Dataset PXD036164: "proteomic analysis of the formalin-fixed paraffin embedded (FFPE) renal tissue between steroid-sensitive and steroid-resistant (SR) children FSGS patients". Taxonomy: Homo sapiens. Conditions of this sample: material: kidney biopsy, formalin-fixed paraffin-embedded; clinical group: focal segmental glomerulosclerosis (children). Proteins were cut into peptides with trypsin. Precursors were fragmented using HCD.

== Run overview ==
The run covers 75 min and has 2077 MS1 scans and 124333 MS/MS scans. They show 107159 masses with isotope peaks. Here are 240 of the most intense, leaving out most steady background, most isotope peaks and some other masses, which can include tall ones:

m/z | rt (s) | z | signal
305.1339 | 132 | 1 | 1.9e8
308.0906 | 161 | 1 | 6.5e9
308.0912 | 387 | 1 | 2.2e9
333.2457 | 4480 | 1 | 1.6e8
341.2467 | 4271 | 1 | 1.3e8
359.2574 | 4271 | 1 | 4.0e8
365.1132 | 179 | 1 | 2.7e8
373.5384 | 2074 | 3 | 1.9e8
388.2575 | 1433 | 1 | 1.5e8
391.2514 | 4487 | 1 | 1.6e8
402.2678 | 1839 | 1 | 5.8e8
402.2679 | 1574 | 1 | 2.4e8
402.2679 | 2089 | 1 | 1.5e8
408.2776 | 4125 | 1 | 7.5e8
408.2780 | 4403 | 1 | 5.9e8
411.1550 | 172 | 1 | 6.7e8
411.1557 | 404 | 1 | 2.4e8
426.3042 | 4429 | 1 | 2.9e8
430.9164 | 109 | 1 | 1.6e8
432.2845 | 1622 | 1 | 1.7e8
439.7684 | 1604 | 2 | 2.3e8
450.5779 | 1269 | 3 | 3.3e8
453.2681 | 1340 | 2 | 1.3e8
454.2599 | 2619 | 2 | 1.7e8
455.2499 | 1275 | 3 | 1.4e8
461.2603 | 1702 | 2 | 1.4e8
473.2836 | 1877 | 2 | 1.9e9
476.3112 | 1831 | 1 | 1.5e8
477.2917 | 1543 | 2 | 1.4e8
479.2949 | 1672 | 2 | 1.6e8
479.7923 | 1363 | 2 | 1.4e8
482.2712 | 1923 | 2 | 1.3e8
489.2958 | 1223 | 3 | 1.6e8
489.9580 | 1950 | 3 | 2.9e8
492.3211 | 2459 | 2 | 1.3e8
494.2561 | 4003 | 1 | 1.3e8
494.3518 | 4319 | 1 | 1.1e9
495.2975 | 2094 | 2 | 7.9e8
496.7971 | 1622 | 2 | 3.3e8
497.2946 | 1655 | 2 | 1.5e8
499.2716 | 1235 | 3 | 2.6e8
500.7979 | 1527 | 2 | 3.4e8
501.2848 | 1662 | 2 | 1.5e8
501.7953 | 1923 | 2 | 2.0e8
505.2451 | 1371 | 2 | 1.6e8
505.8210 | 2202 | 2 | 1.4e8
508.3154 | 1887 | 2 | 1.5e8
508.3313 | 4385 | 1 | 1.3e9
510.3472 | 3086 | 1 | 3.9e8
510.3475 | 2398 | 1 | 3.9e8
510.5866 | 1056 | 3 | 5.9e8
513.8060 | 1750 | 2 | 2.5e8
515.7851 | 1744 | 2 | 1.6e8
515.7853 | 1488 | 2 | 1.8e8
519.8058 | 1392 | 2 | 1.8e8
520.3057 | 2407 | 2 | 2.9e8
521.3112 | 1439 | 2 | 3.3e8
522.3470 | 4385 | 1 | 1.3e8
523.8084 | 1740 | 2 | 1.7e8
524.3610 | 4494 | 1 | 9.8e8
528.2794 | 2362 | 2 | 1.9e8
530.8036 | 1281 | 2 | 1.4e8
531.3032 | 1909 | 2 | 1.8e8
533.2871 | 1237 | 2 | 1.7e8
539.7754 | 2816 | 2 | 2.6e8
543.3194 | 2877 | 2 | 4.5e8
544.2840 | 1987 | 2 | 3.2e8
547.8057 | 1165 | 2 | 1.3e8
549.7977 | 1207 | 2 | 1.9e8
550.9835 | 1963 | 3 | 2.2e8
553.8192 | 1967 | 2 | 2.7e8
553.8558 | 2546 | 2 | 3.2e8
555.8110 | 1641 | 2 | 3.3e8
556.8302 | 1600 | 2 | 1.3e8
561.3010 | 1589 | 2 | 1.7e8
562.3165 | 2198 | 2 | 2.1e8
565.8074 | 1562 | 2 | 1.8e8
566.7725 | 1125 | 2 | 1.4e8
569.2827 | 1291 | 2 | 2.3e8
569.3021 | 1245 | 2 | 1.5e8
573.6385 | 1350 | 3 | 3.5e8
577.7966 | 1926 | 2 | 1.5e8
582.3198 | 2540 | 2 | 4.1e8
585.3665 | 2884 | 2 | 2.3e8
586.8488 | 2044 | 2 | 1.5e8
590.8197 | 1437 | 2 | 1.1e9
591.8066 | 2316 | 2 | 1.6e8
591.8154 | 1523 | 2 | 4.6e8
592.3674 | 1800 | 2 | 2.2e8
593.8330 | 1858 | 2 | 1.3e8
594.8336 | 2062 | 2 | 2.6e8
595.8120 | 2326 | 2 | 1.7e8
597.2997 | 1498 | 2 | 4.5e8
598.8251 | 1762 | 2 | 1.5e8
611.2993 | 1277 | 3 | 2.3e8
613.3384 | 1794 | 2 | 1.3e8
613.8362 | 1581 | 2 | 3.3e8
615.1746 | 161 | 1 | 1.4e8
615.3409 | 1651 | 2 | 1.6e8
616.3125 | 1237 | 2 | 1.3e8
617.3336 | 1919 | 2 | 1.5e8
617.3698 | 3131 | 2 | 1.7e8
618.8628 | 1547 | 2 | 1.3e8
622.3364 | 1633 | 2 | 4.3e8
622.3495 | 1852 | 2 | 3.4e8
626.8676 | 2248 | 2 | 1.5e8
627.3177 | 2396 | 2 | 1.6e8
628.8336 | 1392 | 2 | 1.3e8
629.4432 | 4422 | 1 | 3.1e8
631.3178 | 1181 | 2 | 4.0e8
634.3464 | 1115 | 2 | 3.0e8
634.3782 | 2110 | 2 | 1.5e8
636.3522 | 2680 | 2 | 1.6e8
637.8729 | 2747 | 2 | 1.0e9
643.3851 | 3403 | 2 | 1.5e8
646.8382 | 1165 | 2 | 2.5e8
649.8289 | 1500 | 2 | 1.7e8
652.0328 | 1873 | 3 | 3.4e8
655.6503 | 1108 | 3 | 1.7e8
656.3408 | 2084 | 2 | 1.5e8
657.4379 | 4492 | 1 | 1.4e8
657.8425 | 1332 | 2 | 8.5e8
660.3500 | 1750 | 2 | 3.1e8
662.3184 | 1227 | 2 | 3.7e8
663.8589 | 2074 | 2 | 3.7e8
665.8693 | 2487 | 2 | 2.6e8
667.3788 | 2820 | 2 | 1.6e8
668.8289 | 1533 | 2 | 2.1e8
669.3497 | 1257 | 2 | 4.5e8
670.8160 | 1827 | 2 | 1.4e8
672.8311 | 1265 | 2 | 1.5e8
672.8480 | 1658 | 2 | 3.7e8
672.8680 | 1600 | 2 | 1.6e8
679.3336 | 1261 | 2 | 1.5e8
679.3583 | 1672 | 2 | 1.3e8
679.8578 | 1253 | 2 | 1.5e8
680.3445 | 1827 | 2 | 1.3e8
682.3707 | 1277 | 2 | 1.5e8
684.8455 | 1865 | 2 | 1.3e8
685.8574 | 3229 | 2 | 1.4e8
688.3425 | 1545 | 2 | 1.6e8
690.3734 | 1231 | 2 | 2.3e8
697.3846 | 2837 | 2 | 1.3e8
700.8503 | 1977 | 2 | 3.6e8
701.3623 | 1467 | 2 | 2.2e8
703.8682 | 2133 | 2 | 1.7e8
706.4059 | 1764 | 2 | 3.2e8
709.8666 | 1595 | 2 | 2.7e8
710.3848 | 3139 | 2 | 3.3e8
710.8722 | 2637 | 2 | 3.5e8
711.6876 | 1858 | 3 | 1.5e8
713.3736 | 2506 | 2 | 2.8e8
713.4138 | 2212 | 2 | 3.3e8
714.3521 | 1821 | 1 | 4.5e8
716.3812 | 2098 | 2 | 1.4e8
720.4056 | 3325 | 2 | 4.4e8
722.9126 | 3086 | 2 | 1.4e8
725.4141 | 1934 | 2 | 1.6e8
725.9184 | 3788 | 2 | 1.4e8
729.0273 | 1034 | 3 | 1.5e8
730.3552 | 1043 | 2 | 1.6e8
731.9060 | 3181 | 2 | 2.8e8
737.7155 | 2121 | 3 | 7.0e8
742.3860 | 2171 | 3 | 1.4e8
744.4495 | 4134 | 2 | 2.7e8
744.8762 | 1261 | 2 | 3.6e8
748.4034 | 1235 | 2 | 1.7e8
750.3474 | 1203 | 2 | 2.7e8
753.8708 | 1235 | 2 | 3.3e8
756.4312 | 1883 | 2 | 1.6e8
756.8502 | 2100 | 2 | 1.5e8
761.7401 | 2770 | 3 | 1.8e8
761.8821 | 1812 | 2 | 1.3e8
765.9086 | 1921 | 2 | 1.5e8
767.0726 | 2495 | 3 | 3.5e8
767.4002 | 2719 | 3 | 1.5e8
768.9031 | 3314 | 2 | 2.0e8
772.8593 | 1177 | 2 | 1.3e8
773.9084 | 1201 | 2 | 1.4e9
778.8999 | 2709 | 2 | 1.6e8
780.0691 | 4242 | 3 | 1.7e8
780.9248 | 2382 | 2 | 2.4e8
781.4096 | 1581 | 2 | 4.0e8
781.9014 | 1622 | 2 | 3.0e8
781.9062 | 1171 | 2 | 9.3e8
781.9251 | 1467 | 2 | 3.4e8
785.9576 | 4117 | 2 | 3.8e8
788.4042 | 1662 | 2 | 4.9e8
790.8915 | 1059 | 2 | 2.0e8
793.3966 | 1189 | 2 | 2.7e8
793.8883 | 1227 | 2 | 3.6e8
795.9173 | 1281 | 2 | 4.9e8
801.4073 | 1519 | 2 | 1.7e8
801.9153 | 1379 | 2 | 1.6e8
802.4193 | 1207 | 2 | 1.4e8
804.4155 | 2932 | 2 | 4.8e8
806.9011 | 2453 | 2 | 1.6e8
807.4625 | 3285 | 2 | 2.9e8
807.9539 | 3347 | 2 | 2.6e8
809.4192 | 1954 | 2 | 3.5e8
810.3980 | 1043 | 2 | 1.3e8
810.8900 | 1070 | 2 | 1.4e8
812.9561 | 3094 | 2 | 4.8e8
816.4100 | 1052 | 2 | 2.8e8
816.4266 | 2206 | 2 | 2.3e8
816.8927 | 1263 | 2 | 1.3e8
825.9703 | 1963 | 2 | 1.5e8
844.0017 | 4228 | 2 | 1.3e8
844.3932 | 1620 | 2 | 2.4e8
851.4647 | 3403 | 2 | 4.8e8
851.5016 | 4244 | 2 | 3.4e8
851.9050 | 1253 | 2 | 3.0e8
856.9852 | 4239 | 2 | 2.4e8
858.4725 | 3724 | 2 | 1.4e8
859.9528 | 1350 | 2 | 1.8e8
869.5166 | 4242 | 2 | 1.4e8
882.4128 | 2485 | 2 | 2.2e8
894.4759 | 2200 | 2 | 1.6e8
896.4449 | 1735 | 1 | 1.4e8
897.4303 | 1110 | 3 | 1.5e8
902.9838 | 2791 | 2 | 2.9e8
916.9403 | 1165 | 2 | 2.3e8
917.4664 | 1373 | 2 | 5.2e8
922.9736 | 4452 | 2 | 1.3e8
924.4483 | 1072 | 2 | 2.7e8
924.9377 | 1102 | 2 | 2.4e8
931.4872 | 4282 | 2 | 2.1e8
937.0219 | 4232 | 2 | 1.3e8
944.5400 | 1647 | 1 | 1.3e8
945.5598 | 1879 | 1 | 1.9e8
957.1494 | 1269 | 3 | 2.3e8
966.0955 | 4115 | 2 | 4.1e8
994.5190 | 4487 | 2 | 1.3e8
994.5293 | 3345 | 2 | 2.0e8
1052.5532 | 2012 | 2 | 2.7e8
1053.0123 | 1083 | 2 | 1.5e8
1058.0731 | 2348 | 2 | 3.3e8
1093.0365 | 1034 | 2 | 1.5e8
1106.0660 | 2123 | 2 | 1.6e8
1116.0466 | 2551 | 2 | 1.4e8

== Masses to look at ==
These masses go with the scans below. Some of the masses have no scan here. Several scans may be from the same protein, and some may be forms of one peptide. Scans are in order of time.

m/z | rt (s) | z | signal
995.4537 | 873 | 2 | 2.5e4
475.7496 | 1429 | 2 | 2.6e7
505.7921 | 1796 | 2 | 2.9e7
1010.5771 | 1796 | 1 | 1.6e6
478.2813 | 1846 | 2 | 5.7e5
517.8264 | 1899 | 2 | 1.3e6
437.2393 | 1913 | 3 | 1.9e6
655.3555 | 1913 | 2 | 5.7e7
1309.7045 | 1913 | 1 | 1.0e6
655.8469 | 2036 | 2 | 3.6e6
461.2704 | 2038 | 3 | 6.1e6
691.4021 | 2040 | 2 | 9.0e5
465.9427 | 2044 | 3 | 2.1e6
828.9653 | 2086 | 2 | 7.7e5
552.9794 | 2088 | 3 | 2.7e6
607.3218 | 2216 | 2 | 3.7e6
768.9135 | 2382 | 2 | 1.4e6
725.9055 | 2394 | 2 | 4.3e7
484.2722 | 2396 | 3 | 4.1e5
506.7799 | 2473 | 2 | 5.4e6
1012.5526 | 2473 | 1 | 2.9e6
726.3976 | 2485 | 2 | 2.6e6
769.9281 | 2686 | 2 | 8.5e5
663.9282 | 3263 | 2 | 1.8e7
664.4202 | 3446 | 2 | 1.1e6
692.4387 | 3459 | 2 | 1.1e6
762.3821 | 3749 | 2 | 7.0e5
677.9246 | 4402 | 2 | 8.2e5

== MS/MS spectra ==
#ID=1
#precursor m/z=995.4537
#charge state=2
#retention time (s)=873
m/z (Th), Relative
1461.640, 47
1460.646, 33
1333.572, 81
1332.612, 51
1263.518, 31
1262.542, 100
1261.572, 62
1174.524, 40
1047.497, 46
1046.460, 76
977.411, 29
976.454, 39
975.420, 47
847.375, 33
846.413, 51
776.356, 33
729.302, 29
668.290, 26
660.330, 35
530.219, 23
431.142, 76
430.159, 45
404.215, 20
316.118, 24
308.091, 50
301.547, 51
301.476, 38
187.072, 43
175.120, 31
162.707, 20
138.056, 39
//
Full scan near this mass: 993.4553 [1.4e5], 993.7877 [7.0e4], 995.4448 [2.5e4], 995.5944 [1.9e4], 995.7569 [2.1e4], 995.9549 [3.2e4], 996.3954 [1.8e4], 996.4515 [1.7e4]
Ion assignments: 175.120 y1, 660.330 y5, 846.413 y7, 1174.524 y10, 1261.572 y11, 1332.612 y12, 1460.646 y13, 187.072 b2, 316.118 b3, 431.142 b4, 530.219 b5, 729.302 b7, 1461.640 y13 13C
Plausible peptides:
#1 DAQ[Deamidated]DVQASQAEADQQQTR, probable, 90%
#2 DAQDVQ[Deamidated]ASQAEADQQQTR, unlikely, 5%
Too few site-determining ions to place the modification firmly.
Protein: Ribosome-binding protein 1 (RRBP1, Q9P2E9)

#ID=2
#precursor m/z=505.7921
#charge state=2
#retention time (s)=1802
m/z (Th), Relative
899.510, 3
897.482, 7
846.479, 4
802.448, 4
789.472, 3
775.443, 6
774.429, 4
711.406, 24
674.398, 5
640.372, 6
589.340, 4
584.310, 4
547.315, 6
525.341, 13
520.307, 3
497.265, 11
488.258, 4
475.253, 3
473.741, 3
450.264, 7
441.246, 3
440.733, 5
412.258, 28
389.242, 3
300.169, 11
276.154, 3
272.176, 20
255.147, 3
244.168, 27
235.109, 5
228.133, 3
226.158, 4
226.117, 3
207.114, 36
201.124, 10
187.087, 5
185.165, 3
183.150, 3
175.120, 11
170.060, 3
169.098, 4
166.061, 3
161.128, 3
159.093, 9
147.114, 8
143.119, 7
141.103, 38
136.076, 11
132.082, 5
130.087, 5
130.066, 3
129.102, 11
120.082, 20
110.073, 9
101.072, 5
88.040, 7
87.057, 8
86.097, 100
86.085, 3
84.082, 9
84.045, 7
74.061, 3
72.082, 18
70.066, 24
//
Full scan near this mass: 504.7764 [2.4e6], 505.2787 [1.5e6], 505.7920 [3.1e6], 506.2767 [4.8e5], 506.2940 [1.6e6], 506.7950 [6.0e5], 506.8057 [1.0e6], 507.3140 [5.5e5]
Ion assignments: 147.114 y1, 244.168 y2, 412.258 y4, 525.341 y5, 640.372 y6, 711.406 y7, 897.482 y8, 300.169 b2, 129.102 y1-H2O, 130.087 y1-NH3, 226.158 y2-H2O, 440.733 y8-NH3++, 272.176 a2, 141.103 internal PA-CO, 169.098 internal PA, 70.066 imm. P, 84.082 imm. K-NH3, 86.097 imm. L/I, 88.040 imm. D, 159.093 imm. W
Plausible peptides:
#1 IWADIPAPK, confident, 99%
Protein: Alpha-aminoadipic semialdehyde dehydrogenase (ALDH7A1, P49419)

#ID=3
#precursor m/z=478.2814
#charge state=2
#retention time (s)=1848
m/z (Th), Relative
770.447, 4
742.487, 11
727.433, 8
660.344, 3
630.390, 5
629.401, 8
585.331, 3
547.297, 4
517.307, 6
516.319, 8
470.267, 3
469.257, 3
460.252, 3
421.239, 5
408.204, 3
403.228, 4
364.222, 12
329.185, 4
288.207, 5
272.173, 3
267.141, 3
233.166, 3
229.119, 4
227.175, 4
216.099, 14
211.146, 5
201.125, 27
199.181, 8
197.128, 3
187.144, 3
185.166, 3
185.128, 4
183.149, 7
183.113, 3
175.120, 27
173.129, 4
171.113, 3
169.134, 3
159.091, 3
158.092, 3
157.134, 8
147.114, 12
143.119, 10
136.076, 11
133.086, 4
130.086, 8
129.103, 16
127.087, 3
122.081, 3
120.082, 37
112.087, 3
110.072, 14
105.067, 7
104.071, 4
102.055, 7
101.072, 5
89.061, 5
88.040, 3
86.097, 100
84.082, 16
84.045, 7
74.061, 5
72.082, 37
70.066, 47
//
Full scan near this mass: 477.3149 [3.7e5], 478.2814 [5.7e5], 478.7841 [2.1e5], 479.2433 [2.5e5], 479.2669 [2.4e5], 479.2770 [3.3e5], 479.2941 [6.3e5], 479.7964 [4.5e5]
Ion assignments: 147.114 y1, 517.307 y5, 630.390 y6, 727.433 y7, 364.222 y7++, 229.119 b2, 129.103 y1-H2O, 130.086 y1-NH3, 421.239 b4-H2O, 88.040 a1, 201.125 a2, 70.066 imm. P, 84.082 imm. K-NH3, 86.097 imm. L/I
Plausible peptides:
#1 DLPLAQ[Deamidated]GIK, possible, 40%
Protein: Alpha-aminoadipic semialdehyde dehydrogenase (ALDH7A1, P49419), if the peptide is right

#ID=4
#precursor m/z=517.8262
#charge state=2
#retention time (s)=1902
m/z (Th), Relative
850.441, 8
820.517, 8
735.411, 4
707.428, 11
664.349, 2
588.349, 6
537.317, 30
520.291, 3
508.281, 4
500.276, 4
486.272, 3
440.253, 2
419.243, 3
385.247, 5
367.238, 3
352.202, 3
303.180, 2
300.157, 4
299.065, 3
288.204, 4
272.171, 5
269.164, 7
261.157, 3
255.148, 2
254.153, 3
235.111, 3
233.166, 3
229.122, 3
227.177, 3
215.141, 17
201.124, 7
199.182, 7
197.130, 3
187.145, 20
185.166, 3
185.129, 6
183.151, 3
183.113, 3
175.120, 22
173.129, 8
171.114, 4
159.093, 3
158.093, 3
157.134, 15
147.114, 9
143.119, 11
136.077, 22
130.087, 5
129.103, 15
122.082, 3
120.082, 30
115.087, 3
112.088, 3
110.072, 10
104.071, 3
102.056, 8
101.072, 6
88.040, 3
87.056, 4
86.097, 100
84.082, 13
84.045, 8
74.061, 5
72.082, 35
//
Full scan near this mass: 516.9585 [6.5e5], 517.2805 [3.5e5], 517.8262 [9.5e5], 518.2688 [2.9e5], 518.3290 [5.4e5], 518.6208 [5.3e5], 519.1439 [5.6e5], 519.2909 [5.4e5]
Ion assignments: 175.120 y1, 288.204 y2, 508.281 y4, 707.428 y6, 820.517 y7, 215.141 b2, 158.093 y1-NH3, 197.130 b2-H2O, 74.061 a1, 187.145 a2, 84.082 imm. K-NH3, 86.097 imm. L/I, 112.088 imm. R-NH3, 136.077 imm. Y
Plausible peptides:
#1 TLIKAYGIR, confident, 98%
Protein: P2X purinoceptor 2 (P2RX2, Q9UBL9) (or a close relative)

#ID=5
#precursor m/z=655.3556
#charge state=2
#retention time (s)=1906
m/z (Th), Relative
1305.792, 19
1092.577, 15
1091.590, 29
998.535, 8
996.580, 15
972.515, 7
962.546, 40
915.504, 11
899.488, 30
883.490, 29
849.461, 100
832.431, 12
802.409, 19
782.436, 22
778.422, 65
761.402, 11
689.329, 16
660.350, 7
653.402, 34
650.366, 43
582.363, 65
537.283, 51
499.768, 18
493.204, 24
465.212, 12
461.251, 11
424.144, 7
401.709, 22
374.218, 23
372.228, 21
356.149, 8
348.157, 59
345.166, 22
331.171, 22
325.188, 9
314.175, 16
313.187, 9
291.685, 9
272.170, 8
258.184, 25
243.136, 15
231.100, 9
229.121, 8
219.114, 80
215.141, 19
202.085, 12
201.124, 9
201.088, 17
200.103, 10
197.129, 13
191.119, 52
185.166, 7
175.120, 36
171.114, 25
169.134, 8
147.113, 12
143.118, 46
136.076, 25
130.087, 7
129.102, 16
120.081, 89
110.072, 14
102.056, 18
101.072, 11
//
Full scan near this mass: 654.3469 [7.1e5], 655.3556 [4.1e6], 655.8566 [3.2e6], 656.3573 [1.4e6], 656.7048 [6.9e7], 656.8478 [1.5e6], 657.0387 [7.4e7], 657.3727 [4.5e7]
Ion assignments: 175.120 y1, 374.218 y3, 537.283 y4, 650.366 y5, 778.422 y6, 849.461 y7, 962.546 y8, 1091.590 y9, 219.114 b2, 348.157 b3, 761.402 y6-NH3, 832.431 y7-NH3, 191.119 a2, 200.103 internal AQ, 201.088 internal AE, 215.141 internal EL-CO, 243.136 internal EL, 313.187 internal LAQ, 314.175 internal AEL, 101.072 imm. Q, 102.056 imm. E, 120.081 imm. F, 136.076 imm. Y
Plausible peptides:
#1 FAELAQIYAQR, confident, 99%
Protein: Omega-amidase NIT2 (NIT2, Q9NQR4)

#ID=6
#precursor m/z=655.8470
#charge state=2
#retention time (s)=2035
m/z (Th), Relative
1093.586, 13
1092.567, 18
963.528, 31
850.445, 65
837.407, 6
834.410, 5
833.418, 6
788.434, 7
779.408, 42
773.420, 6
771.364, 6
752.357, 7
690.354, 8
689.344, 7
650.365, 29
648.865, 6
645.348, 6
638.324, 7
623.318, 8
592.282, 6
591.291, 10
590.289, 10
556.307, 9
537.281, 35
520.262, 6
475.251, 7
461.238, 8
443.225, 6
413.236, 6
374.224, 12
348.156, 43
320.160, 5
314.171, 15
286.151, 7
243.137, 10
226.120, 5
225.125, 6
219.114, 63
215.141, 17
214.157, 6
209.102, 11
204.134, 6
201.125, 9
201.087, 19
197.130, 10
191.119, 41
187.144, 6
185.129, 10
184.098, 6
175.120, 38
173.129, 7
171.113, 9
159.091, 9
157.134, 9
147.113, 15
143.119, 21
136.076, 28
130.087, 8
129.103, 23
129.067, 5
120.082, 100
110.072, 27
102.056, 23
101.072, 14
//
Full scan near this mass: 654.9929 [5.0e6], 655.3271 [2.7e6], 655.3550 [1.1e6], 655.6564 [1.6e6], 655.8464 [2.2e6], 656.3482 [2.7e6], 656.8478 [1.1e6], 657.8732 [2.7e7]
Against scan 5, the neutral mass is about 0.98 Da heavier. Recurring here: that scan's b2, b3, y1, y4 and y5. Moved by the same mass: scan 5's y6 to 779.408, y7 to 850.445, y8 to 963.528, y9 to 1092.567.
Ion assignments: 175.120 y1, 537.281 y4, 650.365 y5, 779.408 y6, 850.445 y7, 963.528 y8, 1092.567 y9, 219.114 b2, 348.156 b3, 461.238 b4, 286.151 y2-NH3, 833.418 y7-NH3, 191.119 a2, 320.160 a3, 157.134 internal LA-CO, 185.129 internal LA, 201.087 internal AE, 215.141 internal EL-CO, 225.125 internal EL-H2O, 243.137 internal EL, 314.171 internal AEL, 101.072 imm. Q, 102.056 imm. E, 120.082 imm. F, 136.076 imm. Y
Plausible peptides:
#1 FAELAQ[Deamidated]IYAQR, confident, 99%
Protein: Omega-amidase NIT2 (NIT2, Q9NQR4)

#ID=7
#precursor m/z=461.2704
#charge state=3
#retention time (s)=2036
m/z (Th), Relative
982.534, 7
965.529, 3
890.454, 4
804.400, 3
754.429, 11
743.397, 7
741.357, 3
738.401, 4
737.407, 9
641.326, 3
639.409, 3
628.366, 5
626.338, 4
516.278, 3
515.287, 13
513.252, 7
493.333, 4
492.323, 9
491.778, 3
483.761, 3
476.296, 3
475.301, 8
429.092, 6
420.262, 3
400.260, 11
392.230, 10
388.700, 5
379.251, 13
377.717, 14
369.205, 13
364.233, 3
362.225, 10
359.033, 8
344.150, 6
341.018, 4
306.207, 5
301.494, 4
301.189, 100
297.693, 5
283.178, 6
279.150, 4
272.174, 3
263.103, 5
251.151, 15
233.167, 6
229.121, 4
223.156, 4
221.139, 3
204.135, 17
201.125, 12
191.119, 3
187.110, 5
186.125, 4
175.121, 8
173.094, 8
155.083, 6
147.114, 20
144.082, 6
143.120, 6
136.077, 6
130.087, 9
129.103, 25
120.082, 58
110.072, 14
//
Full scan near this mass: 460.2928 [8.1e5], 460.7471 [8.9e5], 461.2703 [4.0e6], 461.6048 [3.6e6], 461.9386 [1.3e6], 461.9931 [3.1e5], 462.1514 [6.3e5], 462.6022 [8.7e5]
Ion assignments: 147.114 y1, 204.135 y2, 301.189 y3, 400.260 y4, 515.287 y5, 628.366 y6, 743.397 y7, 890.454 y8, 379.251 b3, 492.323 b4, 639.409 b5, 754.429 b6, 377.717 b6++, 982.534 b8, 491.778 b8++, 129.103 y1-H2O, 130.087 y1-NH3, 186.125 y2-H2O, 187.110 y2-NH3, 283.178 y3-H2O, 362.225 b3-NH3, 475.301 b4-NH3, 737.407 b6-NH3, 369.205 b6-NH3++, 155.083 internal PG, 201.125 internal DI-CO, 223.156 internal IH-CO, 229.121 internal DI, 251.151 internal IH, 263.103 internal FD, 344.150 internal DID, 110.072 imm. H, 120.082 imm. F
Plausible peptides:
#1 KIHLFDIDVPGK, confident, 99%
Protein: Omega-amidase NIT2 (NIT2, Q9NQR4)

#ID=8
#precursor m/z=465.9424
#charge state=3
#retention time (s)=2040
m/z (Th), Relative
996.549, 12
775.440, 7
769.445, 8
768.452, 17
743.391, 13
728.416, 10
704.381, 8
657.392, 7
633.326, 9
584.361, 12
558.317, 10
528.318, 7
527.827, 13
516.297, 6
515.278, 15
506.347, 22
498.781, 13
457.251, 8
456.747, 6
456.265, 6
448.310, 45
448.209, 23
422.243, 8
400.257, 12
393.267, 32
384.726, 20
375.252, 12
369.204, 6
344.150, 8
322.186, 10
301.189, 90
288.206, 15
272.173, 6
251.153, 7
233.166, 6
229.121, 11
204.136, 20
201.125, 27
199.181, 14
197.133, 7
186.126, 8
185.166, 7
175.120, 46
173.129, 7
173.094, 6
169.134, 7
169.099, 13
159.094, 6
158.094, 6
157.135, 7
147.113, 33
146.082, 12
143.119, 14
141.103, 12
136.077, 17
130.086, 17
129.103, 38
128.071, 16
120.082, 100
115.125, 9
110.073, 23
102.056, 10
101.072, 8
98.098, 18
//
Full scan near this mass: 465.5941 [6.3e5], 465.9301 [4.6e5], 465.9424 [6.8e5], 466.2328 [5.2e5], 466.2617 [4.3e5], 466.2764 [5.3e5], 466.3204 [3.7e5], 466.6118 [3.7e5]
Compared with scan 7, this peptide measures about 14.02 Da heavier. Recurring here: that scan's y1, y2, y3, y4, y5 and y7. Shifted by that mass, divided by the ion's charge: that scan's b3 to 393.267, b4 to 506.347, b6 to 768.452, b6++ to 384.726, b8 to 996.549.
Ion assignments: 147.113 y1, 204.136 y2, 301.189 y3, 400.257 y4, 515.278 y5, 743.391 y7, 393.267 b3, 197.133 b3++, 506.347 b4, 768.452 b6, 384.726 b6++, 996.549 b8, 498.781 b8++, 129.103 y1-H2O, 130.086 y1-NH3, 186.126 y2-H2O, 375.252 b3-H2O, 115.125 a1, 201.125 internal DI-CO, 229.121 internal DI, 251.153 internal IH, 344.150 internal DID, 110.073 imm. H, 120.082 imm. F
Plausible peptides:
#1 K[Methyl]IHLFDIDVPGK, probable, 90%
Protein: Omega-amidase NIT2 (NIT2, Q9NQR4)

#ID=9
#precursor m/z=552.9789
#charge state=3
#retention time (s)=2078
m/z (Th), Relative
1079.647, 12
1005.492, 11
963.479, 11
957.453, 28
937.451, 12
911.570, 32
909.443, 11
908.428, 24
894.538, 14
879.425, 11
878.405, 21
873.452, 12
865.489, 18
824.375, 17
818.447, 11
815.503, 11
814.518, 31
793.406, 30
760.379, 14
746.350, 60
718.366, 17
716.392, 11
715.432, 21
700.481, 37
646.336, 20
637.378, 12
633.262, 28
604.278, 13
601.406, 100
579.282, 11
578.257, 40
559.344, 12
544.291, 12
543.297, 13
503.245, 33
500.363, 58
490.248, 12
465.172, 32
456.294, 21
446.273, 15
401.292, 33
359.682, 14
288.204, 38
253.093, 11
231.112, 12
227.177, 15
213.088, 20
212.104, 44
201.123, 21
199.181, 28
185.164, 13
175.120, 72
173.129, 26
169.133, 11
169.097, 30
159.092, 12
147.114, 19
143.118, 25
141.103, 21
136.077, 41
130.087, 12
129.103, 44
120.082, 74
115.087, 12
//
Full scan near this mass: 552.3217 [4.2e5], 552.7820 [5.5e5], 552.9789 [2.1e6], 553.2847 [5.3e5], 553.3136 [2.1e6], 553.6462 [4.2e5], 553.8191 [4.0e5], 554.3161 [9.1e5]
Ion assignments: 175.120 y1, 288.204 y2, 401.292 y3, 500.363 y4, 601.406 y5, 700.481 y6, 814.518 y7, 911.570 y8, 456.294 y8++, 1079.647 y10, 578.257 b5, 746.350 b7, 957.453 b9, 579.282 b11++, 894.538 y8-NH3, 465.172 internal PDHD, 633.262 internal PDHDPA
Plausible peptides:
#1 IPDHDPAPNVTVLLR, confident, 99%
Protein: Ribosome-binding protein 1 (RRBP1, Q9P2E9)

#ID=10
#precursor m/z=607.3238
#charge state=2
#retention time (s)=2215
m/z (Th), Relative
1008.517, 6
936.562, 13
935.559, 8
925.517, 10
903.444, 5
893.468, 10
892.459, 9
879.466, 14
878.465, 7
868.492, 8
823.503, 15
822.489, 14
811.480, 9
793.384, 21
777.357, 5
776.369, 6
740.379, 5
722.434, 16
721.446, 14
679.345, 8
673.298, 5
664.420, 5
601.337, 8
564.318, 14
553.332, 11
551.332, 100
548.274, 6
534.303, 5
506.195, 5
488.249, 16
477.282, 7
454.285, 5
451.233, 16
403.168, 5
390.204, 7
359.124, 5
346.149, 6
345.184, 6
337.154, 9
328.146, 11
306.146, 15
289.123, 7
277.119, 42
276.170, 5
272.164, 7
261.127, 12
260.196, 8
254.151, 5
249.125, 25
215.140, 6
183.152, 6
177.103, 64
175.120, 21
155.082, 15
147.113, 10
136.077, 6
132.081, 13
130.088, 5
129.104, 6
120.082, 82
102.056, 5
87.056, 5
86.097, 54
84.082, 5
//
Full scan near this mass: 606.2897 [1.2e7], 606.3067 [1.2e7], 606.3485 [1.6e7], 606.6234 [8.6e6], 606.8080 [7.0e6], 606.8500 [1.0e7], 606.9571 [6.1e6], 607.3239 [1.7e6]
Ion assignments: 175.120 y1, 488.249 y4, 601.337 y5, 811.480 y7, 868.492 y8, 925.517 y9, 289.123 b2, 346.149 b3, 403.168 b4, 892.459 b9-H2O, 261.127 a2, 86.097 imm. L/I, 102.056 imm. E, 893.468 b9-H2O 13C
Plausible peptides:
#1 [Formyl]-M[Oxidation]IGGPILPSER, possible, 50%
Protein: Alpha-aminoadipic semialdehyde dehydrogenase (ALDH7A1, P49419), if the peptide is right

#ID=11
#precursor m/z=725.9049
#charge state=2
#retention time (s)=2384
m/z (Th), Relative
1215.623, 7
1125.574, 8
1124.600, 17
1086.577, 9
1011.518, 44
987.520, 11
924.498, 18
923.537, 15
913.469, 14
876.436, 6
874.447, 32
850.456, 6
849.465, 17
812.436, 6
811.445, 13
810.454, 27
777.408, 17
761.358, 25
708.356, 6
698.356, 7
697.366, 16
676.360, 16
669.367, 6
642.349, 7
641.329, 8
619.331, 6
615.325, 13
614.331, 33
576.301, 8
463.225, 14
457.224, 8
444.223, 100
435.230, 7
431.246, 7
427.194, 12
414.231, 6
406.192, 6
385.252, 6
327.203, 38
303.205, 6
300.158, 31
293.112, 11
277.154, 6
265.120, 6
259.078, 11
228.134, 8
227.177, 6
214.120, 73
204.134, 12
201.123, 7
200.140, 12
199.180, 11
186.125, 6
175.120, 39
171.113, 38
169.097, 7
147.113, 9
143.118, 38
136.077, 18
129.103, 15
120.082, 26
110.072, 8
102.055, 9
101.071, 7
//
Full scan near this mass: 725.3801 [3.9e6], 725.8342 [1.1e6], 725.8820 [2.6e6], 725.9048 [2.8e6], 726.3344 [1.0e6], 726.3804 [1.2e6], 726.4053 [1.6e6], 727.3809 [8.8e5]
Ion assignments: 147.113 y1, 204.134 y2, 303.205 y3, 619.331 y6, 676.360 y7, 777.408 y8, 1011.518 y10, 1124.600 y11, 214.120 b2, 327.203 b3, 129.103 y1-H2O, 414.231 y4-NH3, 186.125 a2, 101.071 imm. Q, 120.082 imm. F
Plausible peptides:
#1 VNLLSFTGSTQVGK, confident, 99%
Protein: Alpha-aminoadipic semialdehyde dehydrogenase (ALDH7A1, P49419)
Probable second peptide in the scan: AVEYLLM[Oxidation]GIPGDR [z=2] - 171.113 b2, 175.120 y1, 300.158 b3, 444.223 y4, 576.301 b5, 614.331 y6, 761.358 y7, 874.447 y8

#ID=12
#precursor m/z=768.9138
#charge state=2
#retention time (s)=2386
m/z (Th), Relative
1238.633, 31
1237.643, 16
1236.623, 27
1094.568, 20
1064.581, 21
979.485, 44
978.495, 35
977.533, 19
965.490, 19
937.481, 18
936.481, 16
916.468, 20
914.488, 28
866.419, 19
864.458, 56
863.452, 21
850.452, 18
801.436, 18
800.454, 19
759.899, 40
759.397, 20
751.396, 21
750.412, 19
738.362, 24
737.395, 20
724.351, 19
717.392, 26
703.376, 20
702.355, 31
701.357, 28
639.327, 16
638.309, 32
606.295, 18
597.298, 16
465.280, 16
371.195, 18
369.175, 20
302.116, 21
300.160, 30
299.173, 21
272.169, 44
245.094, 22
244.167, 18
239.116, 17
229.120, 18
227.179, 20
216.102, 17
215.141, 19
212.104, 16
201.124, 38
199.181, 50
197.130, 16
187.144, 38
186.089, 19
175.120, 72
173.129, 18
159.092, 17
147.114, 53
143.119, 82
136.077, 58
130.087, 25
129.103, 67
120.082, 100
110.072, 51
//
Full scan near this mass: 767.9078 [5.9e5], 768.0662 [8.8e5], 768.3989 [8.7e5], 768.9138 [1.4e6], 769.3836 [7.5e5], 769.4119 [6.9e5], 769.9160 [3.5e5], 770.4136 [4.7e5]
Ion assignments: 175.120 y1, 717.392 y6, 864.458 y7, 977.533 y8, 1064.581 y9, 1238.633 y11, 186.089 b2, 299.173 b3, 369.175 b4-NH3, 759.899 prec-H2O++, 120.082 imm. F
Plausible peptides:
#1 QGLSSSIFTK[Formyl]DLGR, probable, 85%
#2 QGLSSSIFT[Formyl]KDLGR, unlikely, 5%
Too few site-determining ions to place the modification firmly.
Protein: Alpha-aminoadipic semialdehyde dehydrogenase (ALDH7A1, P49419)

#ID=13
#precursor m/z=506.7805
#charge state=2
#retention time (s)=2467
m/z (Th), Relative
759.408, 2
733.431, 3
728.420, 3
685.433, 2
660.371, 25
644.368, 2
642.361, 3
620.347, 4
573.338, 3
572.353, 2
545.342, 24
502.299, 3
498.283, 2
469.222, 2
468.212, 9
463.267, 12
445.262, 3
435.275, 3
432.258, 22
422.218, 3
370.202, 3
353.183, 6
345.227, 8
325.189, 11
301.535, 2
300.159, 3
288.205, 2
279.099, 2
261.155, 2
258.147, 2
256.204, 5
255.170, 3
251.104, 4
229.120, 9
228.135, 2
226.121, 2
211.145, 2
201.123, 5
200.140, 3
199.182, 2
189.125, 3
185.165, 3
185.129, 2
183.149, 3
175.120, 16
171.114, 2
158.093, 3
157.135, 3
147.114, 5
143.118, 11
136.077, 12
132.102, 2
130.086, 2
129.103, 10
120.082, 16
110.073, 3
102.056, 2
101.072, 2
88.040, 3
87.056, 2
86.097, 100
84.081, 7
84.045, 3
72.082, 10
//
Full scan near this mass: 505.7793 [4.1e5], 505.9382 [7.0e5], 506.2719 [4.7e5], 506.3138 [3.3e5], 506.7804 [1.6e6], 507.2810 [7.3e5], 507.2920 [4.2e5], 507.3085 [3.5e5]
Ion assignments: 147.114 y1, 545.342 y4, 660.371 y5, 353.183 b3, 468.212 b4, 129.103 y1-H2O, 130.086 y1-NH3, 642.361 y5-H2O, 84.045 a1, 325.189 a3, 201.123 internal LD-CO, 229.120 internal LD, 84.081 imm. K-NH3, 86.097 imm. L/I, 88.040 imm. D, 101.072 imm. Q, 102.056 imm. E
Plausible peptides:
#1 [Gln->pyro-Glu]-QQLDERLK, probable, 90%
Protein: Myosin-7 (MYH7, P12883) (or a close relative)

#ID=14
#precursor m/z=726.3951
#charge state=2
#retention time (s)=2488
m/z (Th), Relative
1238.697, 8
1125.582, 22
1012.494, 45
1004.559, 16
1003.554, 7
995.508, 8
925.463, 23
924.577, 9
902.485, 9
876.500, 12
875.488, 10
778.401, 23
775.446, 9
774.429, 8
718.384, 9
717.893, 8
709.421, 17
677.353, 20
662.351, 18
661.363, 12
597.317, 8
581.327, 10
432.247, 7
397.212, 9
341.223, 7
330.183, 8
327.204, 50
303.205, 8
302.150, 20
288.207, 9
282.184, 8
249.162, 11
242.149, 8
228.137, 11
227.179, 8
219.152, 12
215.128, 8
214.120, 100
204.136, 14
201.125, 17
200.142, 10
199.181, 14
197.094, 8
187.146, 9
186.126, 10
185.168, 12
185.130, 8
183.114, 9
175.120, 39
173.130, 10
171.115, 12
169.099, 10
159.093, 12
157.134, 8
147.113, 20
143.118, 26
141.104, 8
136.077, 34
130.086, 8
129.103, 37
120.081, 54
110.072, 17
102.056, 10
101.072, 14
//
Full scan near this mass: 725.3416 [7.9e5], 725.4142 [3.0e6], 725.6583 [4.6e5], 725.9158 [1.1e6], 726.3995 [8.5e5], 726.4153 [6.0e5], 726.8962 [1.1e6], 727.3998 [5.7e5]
Against scan 11, this peptide measures about 0.98 Da heavier. Recurring here: that scan's b2, b3, y1, y2 and y3. Shifted by that mass: scan 11's y7 to 677.353, y8 to 778.401, y10 to 1012.494, y11 to 1125.582.
Ion assignments: 147.113 y1, 204.136 y2, 303.205 y3, 432.247 y4, 677.353 y7, 778.401 y8, 925.463 y9, 1012.494 y10, 1125.582 y11, 214.120 b2, 327.204 b3, 775.446 b7, 129.103 y1-H2O, 130.086 y1-NH3, 197.094 b2-NH3, 186.126 a2, 717.893 prec-NH3++, 173.130 internal LS-CO, 183.114 internal LS-H2O, 199.181 internal LL-CO, 200.142 internal NL-CO, 201.125 internal LS, 227.179 internal LL, 228.137 internal NL, 341.223 internal NLL, 120.081 imm. F
Plausible peptides:
#1 VNLLSFTGSTQ[Deamidated]VGK, confident, 98%
Protein: Alpha-aminoadipic semialdehyde dehydrogenase (ALDH7A1, P49419)

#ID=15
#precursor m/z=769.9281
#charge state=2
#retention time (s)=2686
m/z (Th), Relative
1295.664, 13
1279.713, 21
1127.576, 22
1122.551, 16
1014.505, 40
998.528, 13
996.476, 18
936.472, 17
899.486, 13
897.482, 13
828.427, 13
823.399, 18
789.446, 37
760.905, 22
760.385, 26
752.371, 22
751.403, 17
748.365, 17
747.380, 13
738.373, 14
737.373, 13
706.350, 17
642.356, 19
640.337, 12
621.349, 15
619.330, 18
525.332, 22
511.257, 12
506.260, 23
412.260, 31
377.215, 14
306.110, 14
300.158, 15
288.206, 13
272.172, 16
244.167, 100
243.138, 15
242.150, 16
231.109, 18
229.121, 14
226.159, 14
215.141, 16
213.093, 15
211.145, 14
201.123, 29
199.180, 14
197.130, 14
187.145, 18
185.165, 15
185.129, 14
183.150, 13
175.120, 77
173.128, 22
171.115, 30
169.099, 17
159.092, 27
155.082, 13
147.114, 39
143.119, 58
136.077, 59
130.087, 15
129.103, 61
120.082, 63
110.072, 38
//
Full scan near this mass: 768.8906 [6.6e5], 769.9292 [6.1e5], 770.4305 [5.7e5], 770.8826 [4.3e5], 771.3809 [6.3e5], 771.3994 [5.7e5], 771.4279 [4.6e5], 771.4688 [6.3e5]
Relative to scan 2, the neutral mass is about 528.27 Da heavier. Recurring here: scan 2's y1, y2, y4, y5 and y8. Moved by the same mass: that scan's b2 to 828.427 (b6 here).
Ion assignments: 147.114 y1, 244.167 y2, 412.260 y4, 525.332 y5, 897.482 y8, 642.356 b5, 828.427 b6, 899.486 b7, 1014.505 b8, 1127.576 b9, 1295.664 b11, 129.103 y1-H2O, 130.087 y1-NH3, 511.257 b4-H2O, 996.476 b8-H2O, 760.905 prec-H2O++, 159.092 imm. W
Plausible peptides:
#1 EAWK[Methyl]IWADIPAPK, likely, 65%
#2 E[Methyl]AWKIWADIPAPK, unlikely, 20%
Too few site-determining ions to place the modification firmly.
Protein: Alpha-aminoadipic semialdehyde dehydrogenase (ALDH7A1, P49419)

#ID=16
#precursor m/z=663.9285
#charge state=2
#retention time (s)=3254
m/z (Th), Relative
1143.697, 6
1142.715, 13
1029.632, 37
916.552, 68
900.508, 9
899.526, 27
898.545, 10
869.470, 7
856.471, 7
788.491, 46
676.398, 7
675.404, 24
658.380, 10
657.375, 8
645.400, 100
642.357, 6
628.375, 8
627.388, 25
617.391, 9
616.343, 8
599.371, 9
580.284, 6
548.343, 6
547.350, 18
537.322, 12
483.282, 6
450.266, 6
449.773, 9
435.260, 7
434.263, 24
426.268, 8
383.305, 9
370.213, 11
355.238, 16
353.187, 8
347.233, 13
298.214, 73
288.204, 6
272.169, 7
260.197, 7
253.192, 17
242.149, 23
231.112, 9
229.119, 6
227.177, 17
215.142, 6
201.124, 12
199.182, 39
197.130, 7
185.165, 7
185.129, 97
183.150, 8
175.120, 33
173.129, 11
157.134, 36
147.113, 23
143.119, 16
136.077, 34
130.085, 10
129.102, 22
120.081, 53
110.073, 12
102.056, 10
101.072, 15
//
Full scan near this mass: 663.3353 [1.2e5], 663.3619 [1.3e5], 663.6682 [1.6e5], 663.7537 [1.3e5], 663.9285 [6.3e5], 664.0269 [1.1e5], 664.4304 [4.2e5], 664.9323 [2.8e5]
Ion assignments: 147.113 y1, 260.197 y2, 347.233 y3, 434.263 y4, 547.350 y5, 675.404 y6, 788.491 y7, 916.552 y8, 1029.632 y9, 1142.715 y10, 185.129 b2, 298.214 b3, 129.102 y1-H2O, 130.085 y1-NH3, 658.380 y6-NH3, 898.545 y8-H2O, 899.526 y8-NH3, 449.773 y8-H2O++, 450.266 y8-NH3++, 157.134 a2, 173.129 internal IS-CO, 199.182 internal LI-CO, 201.124 internal IS, 227.177 internal LI, 242.149 internal IQ, 355.238 internal LIQ, 370.213 internal QLQ, 101.072 imm. Q
Plausible peptides:
#1 LALIQLQISSIK, confident, 99%
Protein: Omega-amidase NIT2 (NIT2, Q9NQR4)

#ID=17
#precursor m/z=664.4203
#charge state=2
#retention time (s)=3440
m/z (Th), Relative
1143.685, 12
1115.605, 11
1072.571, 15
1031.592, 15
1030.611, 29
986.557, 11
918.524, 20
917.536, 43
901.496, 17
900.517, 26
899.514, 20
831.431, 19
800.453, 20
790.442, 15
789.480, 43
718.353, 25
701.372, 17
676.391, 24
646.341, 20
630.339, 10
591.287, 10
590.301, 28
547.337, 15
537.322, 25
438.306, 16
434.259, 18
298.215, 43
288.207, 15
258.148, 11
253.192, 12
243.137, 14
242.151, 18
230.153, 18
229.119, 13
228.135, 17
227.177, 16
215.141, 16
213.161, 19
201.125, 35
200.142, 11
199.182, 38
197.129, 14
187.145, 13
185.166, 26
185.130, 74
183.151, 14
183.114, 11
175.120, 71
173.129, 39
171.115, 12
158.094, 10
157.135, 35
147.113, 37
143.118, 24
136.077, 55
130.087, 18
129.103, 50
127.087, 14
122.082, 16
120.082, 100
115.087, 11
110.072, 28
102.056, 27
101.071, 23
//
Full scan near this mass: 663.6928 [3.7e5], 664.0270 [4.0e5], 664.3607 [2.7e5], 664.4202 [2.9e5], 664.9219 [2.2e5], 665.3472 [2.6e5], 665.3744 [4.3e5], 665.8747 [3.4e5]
Against scan 16, the neutral mass is about 0.98 Da heavier. Recurring here: that scan's b2, b3, y1, y4 and y5. Moved by the same mass: that scan's y6 to 676.391, y7 to 789.480, y8 to 917.536, y9 to 1030.611, y10 to 1143.685.
Ion assignments: 147.113 y1, 434.259 y4, 547.337 y5, 676.391 y6, 789.480 y7, 917.536 y8, 1030.611 y9, 1143.685 y10, 185.130 b2, 298.215 b3, 129.103 y1-H2O, 130.087 y1-NH3, 899.514 y8-H2O, 900.517 y8-NH3, 157.135 a2, 101.071 imm. Q
Plausible peptides:
#1 LALIQLQ[Deamidated]ISSIK, confident, 99%
Protein: Omega-amidase NIT2 (NIT2, Q9NQR4)

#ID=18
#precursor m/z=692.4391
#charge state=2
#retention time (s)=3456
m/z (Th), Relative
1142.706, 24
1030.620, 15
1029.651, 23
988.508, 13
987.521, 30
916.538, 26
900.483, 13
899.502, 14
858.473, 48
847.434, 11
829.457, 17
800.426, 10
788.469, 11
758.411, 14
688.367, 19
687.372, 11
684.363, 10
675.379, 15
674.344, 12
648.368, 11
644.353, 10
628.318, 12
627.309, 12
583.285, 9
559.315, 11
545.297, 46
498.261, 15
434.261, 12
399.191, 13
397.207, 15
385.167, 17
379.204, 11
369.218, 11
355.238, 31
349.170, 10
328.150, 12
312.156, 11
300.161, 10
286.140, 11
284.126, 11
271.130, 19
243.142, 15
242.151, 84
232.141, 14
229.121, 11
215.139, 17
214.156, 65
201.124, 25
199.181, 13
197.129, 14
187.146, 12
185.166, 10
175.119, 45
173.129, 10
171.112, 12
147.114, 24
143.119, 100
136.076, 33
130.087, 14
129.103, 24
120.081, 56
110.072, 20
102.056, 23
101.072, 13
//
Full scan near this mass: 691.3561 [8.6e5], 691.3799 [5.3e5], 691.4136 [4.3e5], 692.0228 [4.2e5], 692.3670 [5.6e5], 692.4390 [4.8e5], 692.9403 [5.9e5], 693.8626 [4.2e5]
Compared with scan 16, this peptide measures about 57.02 Da heavier. Recurring here: scan 16's y1, y4, y8, y9 and y10. Moved by the same mass: that scan's b2 to 242.151, b3 to 355.238.
Ion assignments: 147.114 y1, 434.261 y4, 916.538 y8, 1029.651 y9, 1142.706 y10, 171.112 b1, 242.151 b2, 355.238 b3, 129.103 y1-H2O, 130.087 y1-NH3, 899.502 y8-NH3, 143.119 a1, 214.156 a2, 101.072 imm. Q
Plausible peptides:
#1 [Carbamidomethyl]-LALIQLQISSIK, probable, 85%
Protein: Omega-amidase NIT2 (NIT2, Q9NQR4)

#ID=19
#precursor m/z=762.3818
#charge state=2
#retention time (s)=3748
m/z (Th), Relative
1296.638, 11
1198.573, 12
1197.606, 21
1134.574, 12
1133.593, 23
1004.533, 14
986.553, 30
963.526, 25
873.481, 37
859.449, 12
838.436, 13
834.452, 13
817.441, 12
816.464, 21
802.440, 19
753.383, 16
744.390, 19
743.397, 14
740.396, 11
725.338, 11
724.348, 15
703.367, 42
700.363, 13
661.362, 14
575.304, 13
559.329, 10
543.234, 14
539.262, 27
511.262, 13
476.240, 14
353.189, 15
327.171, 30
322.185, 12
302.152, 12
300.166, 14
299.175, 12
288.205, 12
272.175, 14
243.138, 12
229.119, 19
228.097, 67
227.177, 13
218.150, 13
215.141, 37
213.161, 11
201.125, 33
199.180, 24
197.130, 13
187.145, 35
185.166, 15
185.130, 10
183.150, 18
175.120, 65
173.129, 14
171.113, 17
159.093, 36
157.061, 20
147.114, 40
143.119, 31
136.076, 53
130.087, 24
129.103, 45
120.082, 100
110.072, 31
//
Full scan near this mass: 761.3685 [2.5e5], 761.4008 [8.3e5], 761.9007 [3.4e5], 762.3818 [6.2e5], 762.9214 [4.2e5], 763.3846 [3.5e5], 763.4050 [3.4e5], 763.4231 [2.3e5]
Ion assignments: 147.114 y1, 218.150 y2, 476.240 y4, 575.304 y5, 703.367 y7, 963.526 y9, 1296.638 y12, 157.061 b1, 228.097 b2, 327.171 b3, 129.103 y1-H2O, 130.087 y1-NH3, 201.125 y2-NH3, 1133.593 y11-CH4SO, 543.234 b5-H2O, 299.175 a3, 753.383 prec-H2O++, 120.082 imm. F
Plausible peptides:
#1 [Formyl]-QAVSM[Oxidation]FLGAVEEAK, probable, 90%
Protein: Alpha-aminoadipic semialdehyde dehydrogenase (ALDH7A1, P49419)

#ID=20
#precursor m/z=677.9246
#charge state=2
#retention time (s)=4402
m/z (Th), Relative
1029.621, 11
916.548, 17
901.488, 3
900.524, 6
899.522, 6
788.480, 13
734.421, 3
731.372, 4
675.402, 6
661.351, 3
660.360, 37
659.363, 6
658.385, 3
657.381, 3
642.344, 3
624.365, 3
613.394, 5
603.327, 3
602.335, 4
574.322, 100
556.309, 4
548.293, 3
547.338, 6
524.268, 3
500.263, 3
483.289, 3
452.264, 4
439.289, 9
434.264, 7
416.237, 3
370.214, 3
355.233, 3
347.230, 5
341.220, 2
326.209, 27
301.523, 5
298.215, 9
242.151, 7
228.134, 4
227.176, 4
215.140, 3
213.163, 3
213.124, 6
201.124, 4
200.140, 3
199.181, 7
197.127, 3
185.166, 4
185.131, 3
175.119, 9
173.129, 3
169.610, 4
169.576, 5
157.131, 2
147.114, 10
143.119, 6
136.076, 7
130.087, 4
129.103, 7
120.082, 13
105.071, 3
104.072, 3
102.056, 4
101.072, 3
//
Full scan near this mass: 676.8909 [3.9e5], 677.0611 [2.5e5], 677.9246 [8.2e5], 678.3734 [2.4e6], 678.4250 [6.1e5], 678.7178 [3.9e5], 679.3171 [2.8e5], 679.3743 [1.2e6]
Relative to scan 16, this peptide measures about 27.99 Da heavier. Shared peaks include that scan's y1, y3, y4, y5, y6, y7, y8 and y9. Shifted by that mass: scan 16's b2 to 213.124, b3 to 326.209.
Ion assignments: 147.114 y1, 347.230 y3, 434.264 y4, 547.338 y5, 675.402 y6, 788.480 y7, 916.548 y8, 1029.621 y9, 213.124 b2, 326.209 b3, 439.289 b4, 129.103 y1-H2O, 130.087 y1-NH3, 657.381 y6-H2O, 658.385 y6-NH3, 899.522 y8-NH3, 185.131 a2, 298.215 a3, 355.233 internal LIQ, 101.072 imm. Q, 900.524 y8-NH3 13C
Plausible peptides:
#1 [Formyl]-LALIQLQISSIK, probable, 90%
Protein: Omega-amidase NIT2 (NIT2, Q9NQR4)

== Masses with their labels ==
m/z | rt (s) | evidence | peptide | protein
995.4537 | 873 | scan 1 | DAQ[Deamidated]DVQASQAEADQQQTR (site uncertain) | RRBP1
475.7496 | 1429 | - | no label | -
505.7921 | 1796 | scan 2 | IWADIPAPK | ALDH7A1
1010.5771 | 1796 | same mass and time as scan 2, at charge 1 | IWADIPAPK | ALDH7A1
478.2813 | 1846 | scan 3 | DLPLAQ[Deamidated]GIK (only a guess) | ALDH7A1, if the peptide is right
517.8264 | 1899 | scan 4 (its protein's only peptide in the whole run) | TLIKAYGIR | P2RX2 (or a close relative) (rests on one peptide)
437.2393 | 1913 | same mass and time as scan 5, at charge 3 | FAELAQIYAQR | NIT2
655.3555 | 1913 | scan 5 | FAELAQIYAQR | NIT2
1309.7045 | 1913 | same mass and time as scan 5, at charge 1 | FAELAQIYAQR | NIT2
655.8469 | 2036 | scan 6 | FAELAQ[Deamidated]IYAQR | NIT2
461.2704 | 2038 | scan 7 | KIHLFDIDVPGK | NIT2
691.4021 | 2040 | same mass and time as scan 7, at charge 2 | KIHLFDIDVPGK | NIT2
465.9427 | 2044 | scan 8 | K[Methyl]IHLFDIDVPGK | NIT2
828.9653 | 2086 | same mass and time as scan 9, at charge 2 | IPDHDPAPNVTVLLR | RRBP1
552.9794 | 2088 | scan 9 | IPDHDPAPNVTVLLR | RRBP1
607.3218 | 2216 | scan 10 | [Formyl]-M[Oxidation]IGGPILPSER (only a guess) | ALDH7A1, if the peptide is right
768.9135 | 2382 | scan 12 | QGLSSSIFTK[Formyl]DLGR (site uncertain) | ALDH7A1
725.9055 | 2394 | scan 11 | VNLLSFTGSTQVGK | ALDH7A1
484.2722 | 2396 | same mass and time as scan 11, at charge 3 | VNLLSFTGSTQVGK | ALDH7A1
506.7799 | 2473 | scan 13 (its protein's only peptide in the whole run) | [Gln->pyro-Glu]-QQLDERLK | MYH7 (or a close relative) (rests on one peptide)
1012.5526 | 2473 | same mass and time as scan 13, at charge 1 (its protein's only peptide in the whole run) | [Gln->pyro-Glu]-QQLDERLK | MYH7 (or a close relative) (rests on one peptide)
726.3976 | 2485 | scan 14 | VNLLSFTGSTQ[Deamidated]VGK | ALDH7A1
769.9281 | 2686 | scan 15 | EAWK[Methyl]IWADIPAPK (site uncertain) | ALDH7A1
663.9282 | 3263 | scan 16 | LALIQLQISSIK | NIT2
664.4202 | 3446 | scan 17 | LALIQLQ[Deamidated]ISSIK | NIT2
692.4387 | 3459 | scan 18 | [Carbamidomethyl]-LALIQLQISSIK | NIT2
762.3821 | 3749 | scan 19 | [Formyl]-QAVSM[Oxidation]FLGAVEEAK | ALDH7A1
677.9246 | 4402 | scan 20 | [Formyl]-LALIQLQISSIK | NIT2

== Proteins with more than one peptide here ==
- Scans 1 and 9: 2 peptides of Ribosome-binding protein 1 (RRBP1, Q9P2E9). These scans cover residues 83-97 and 971-988 of its 1410 residues.
- Scans 2, 11, 12, 14, 15 and 19: 5 peptides of Alpha-aminoadipic semialdehyde dehydrogenase (ALDH7A1, P49419). These scans cover residues 97-109, 267-280, 376-389 and 453-466 of its 539 residues. Scans 3 and 10 may belong here too.
- Scans 5, 6, 7, 8, 16, 17, 18 and 20: 3 peptides of Omega-amidase NIT2 (NIT2, Q9NQR4). These scans cover residues 6-17, 112-123 and 158-168 of its 276 residues.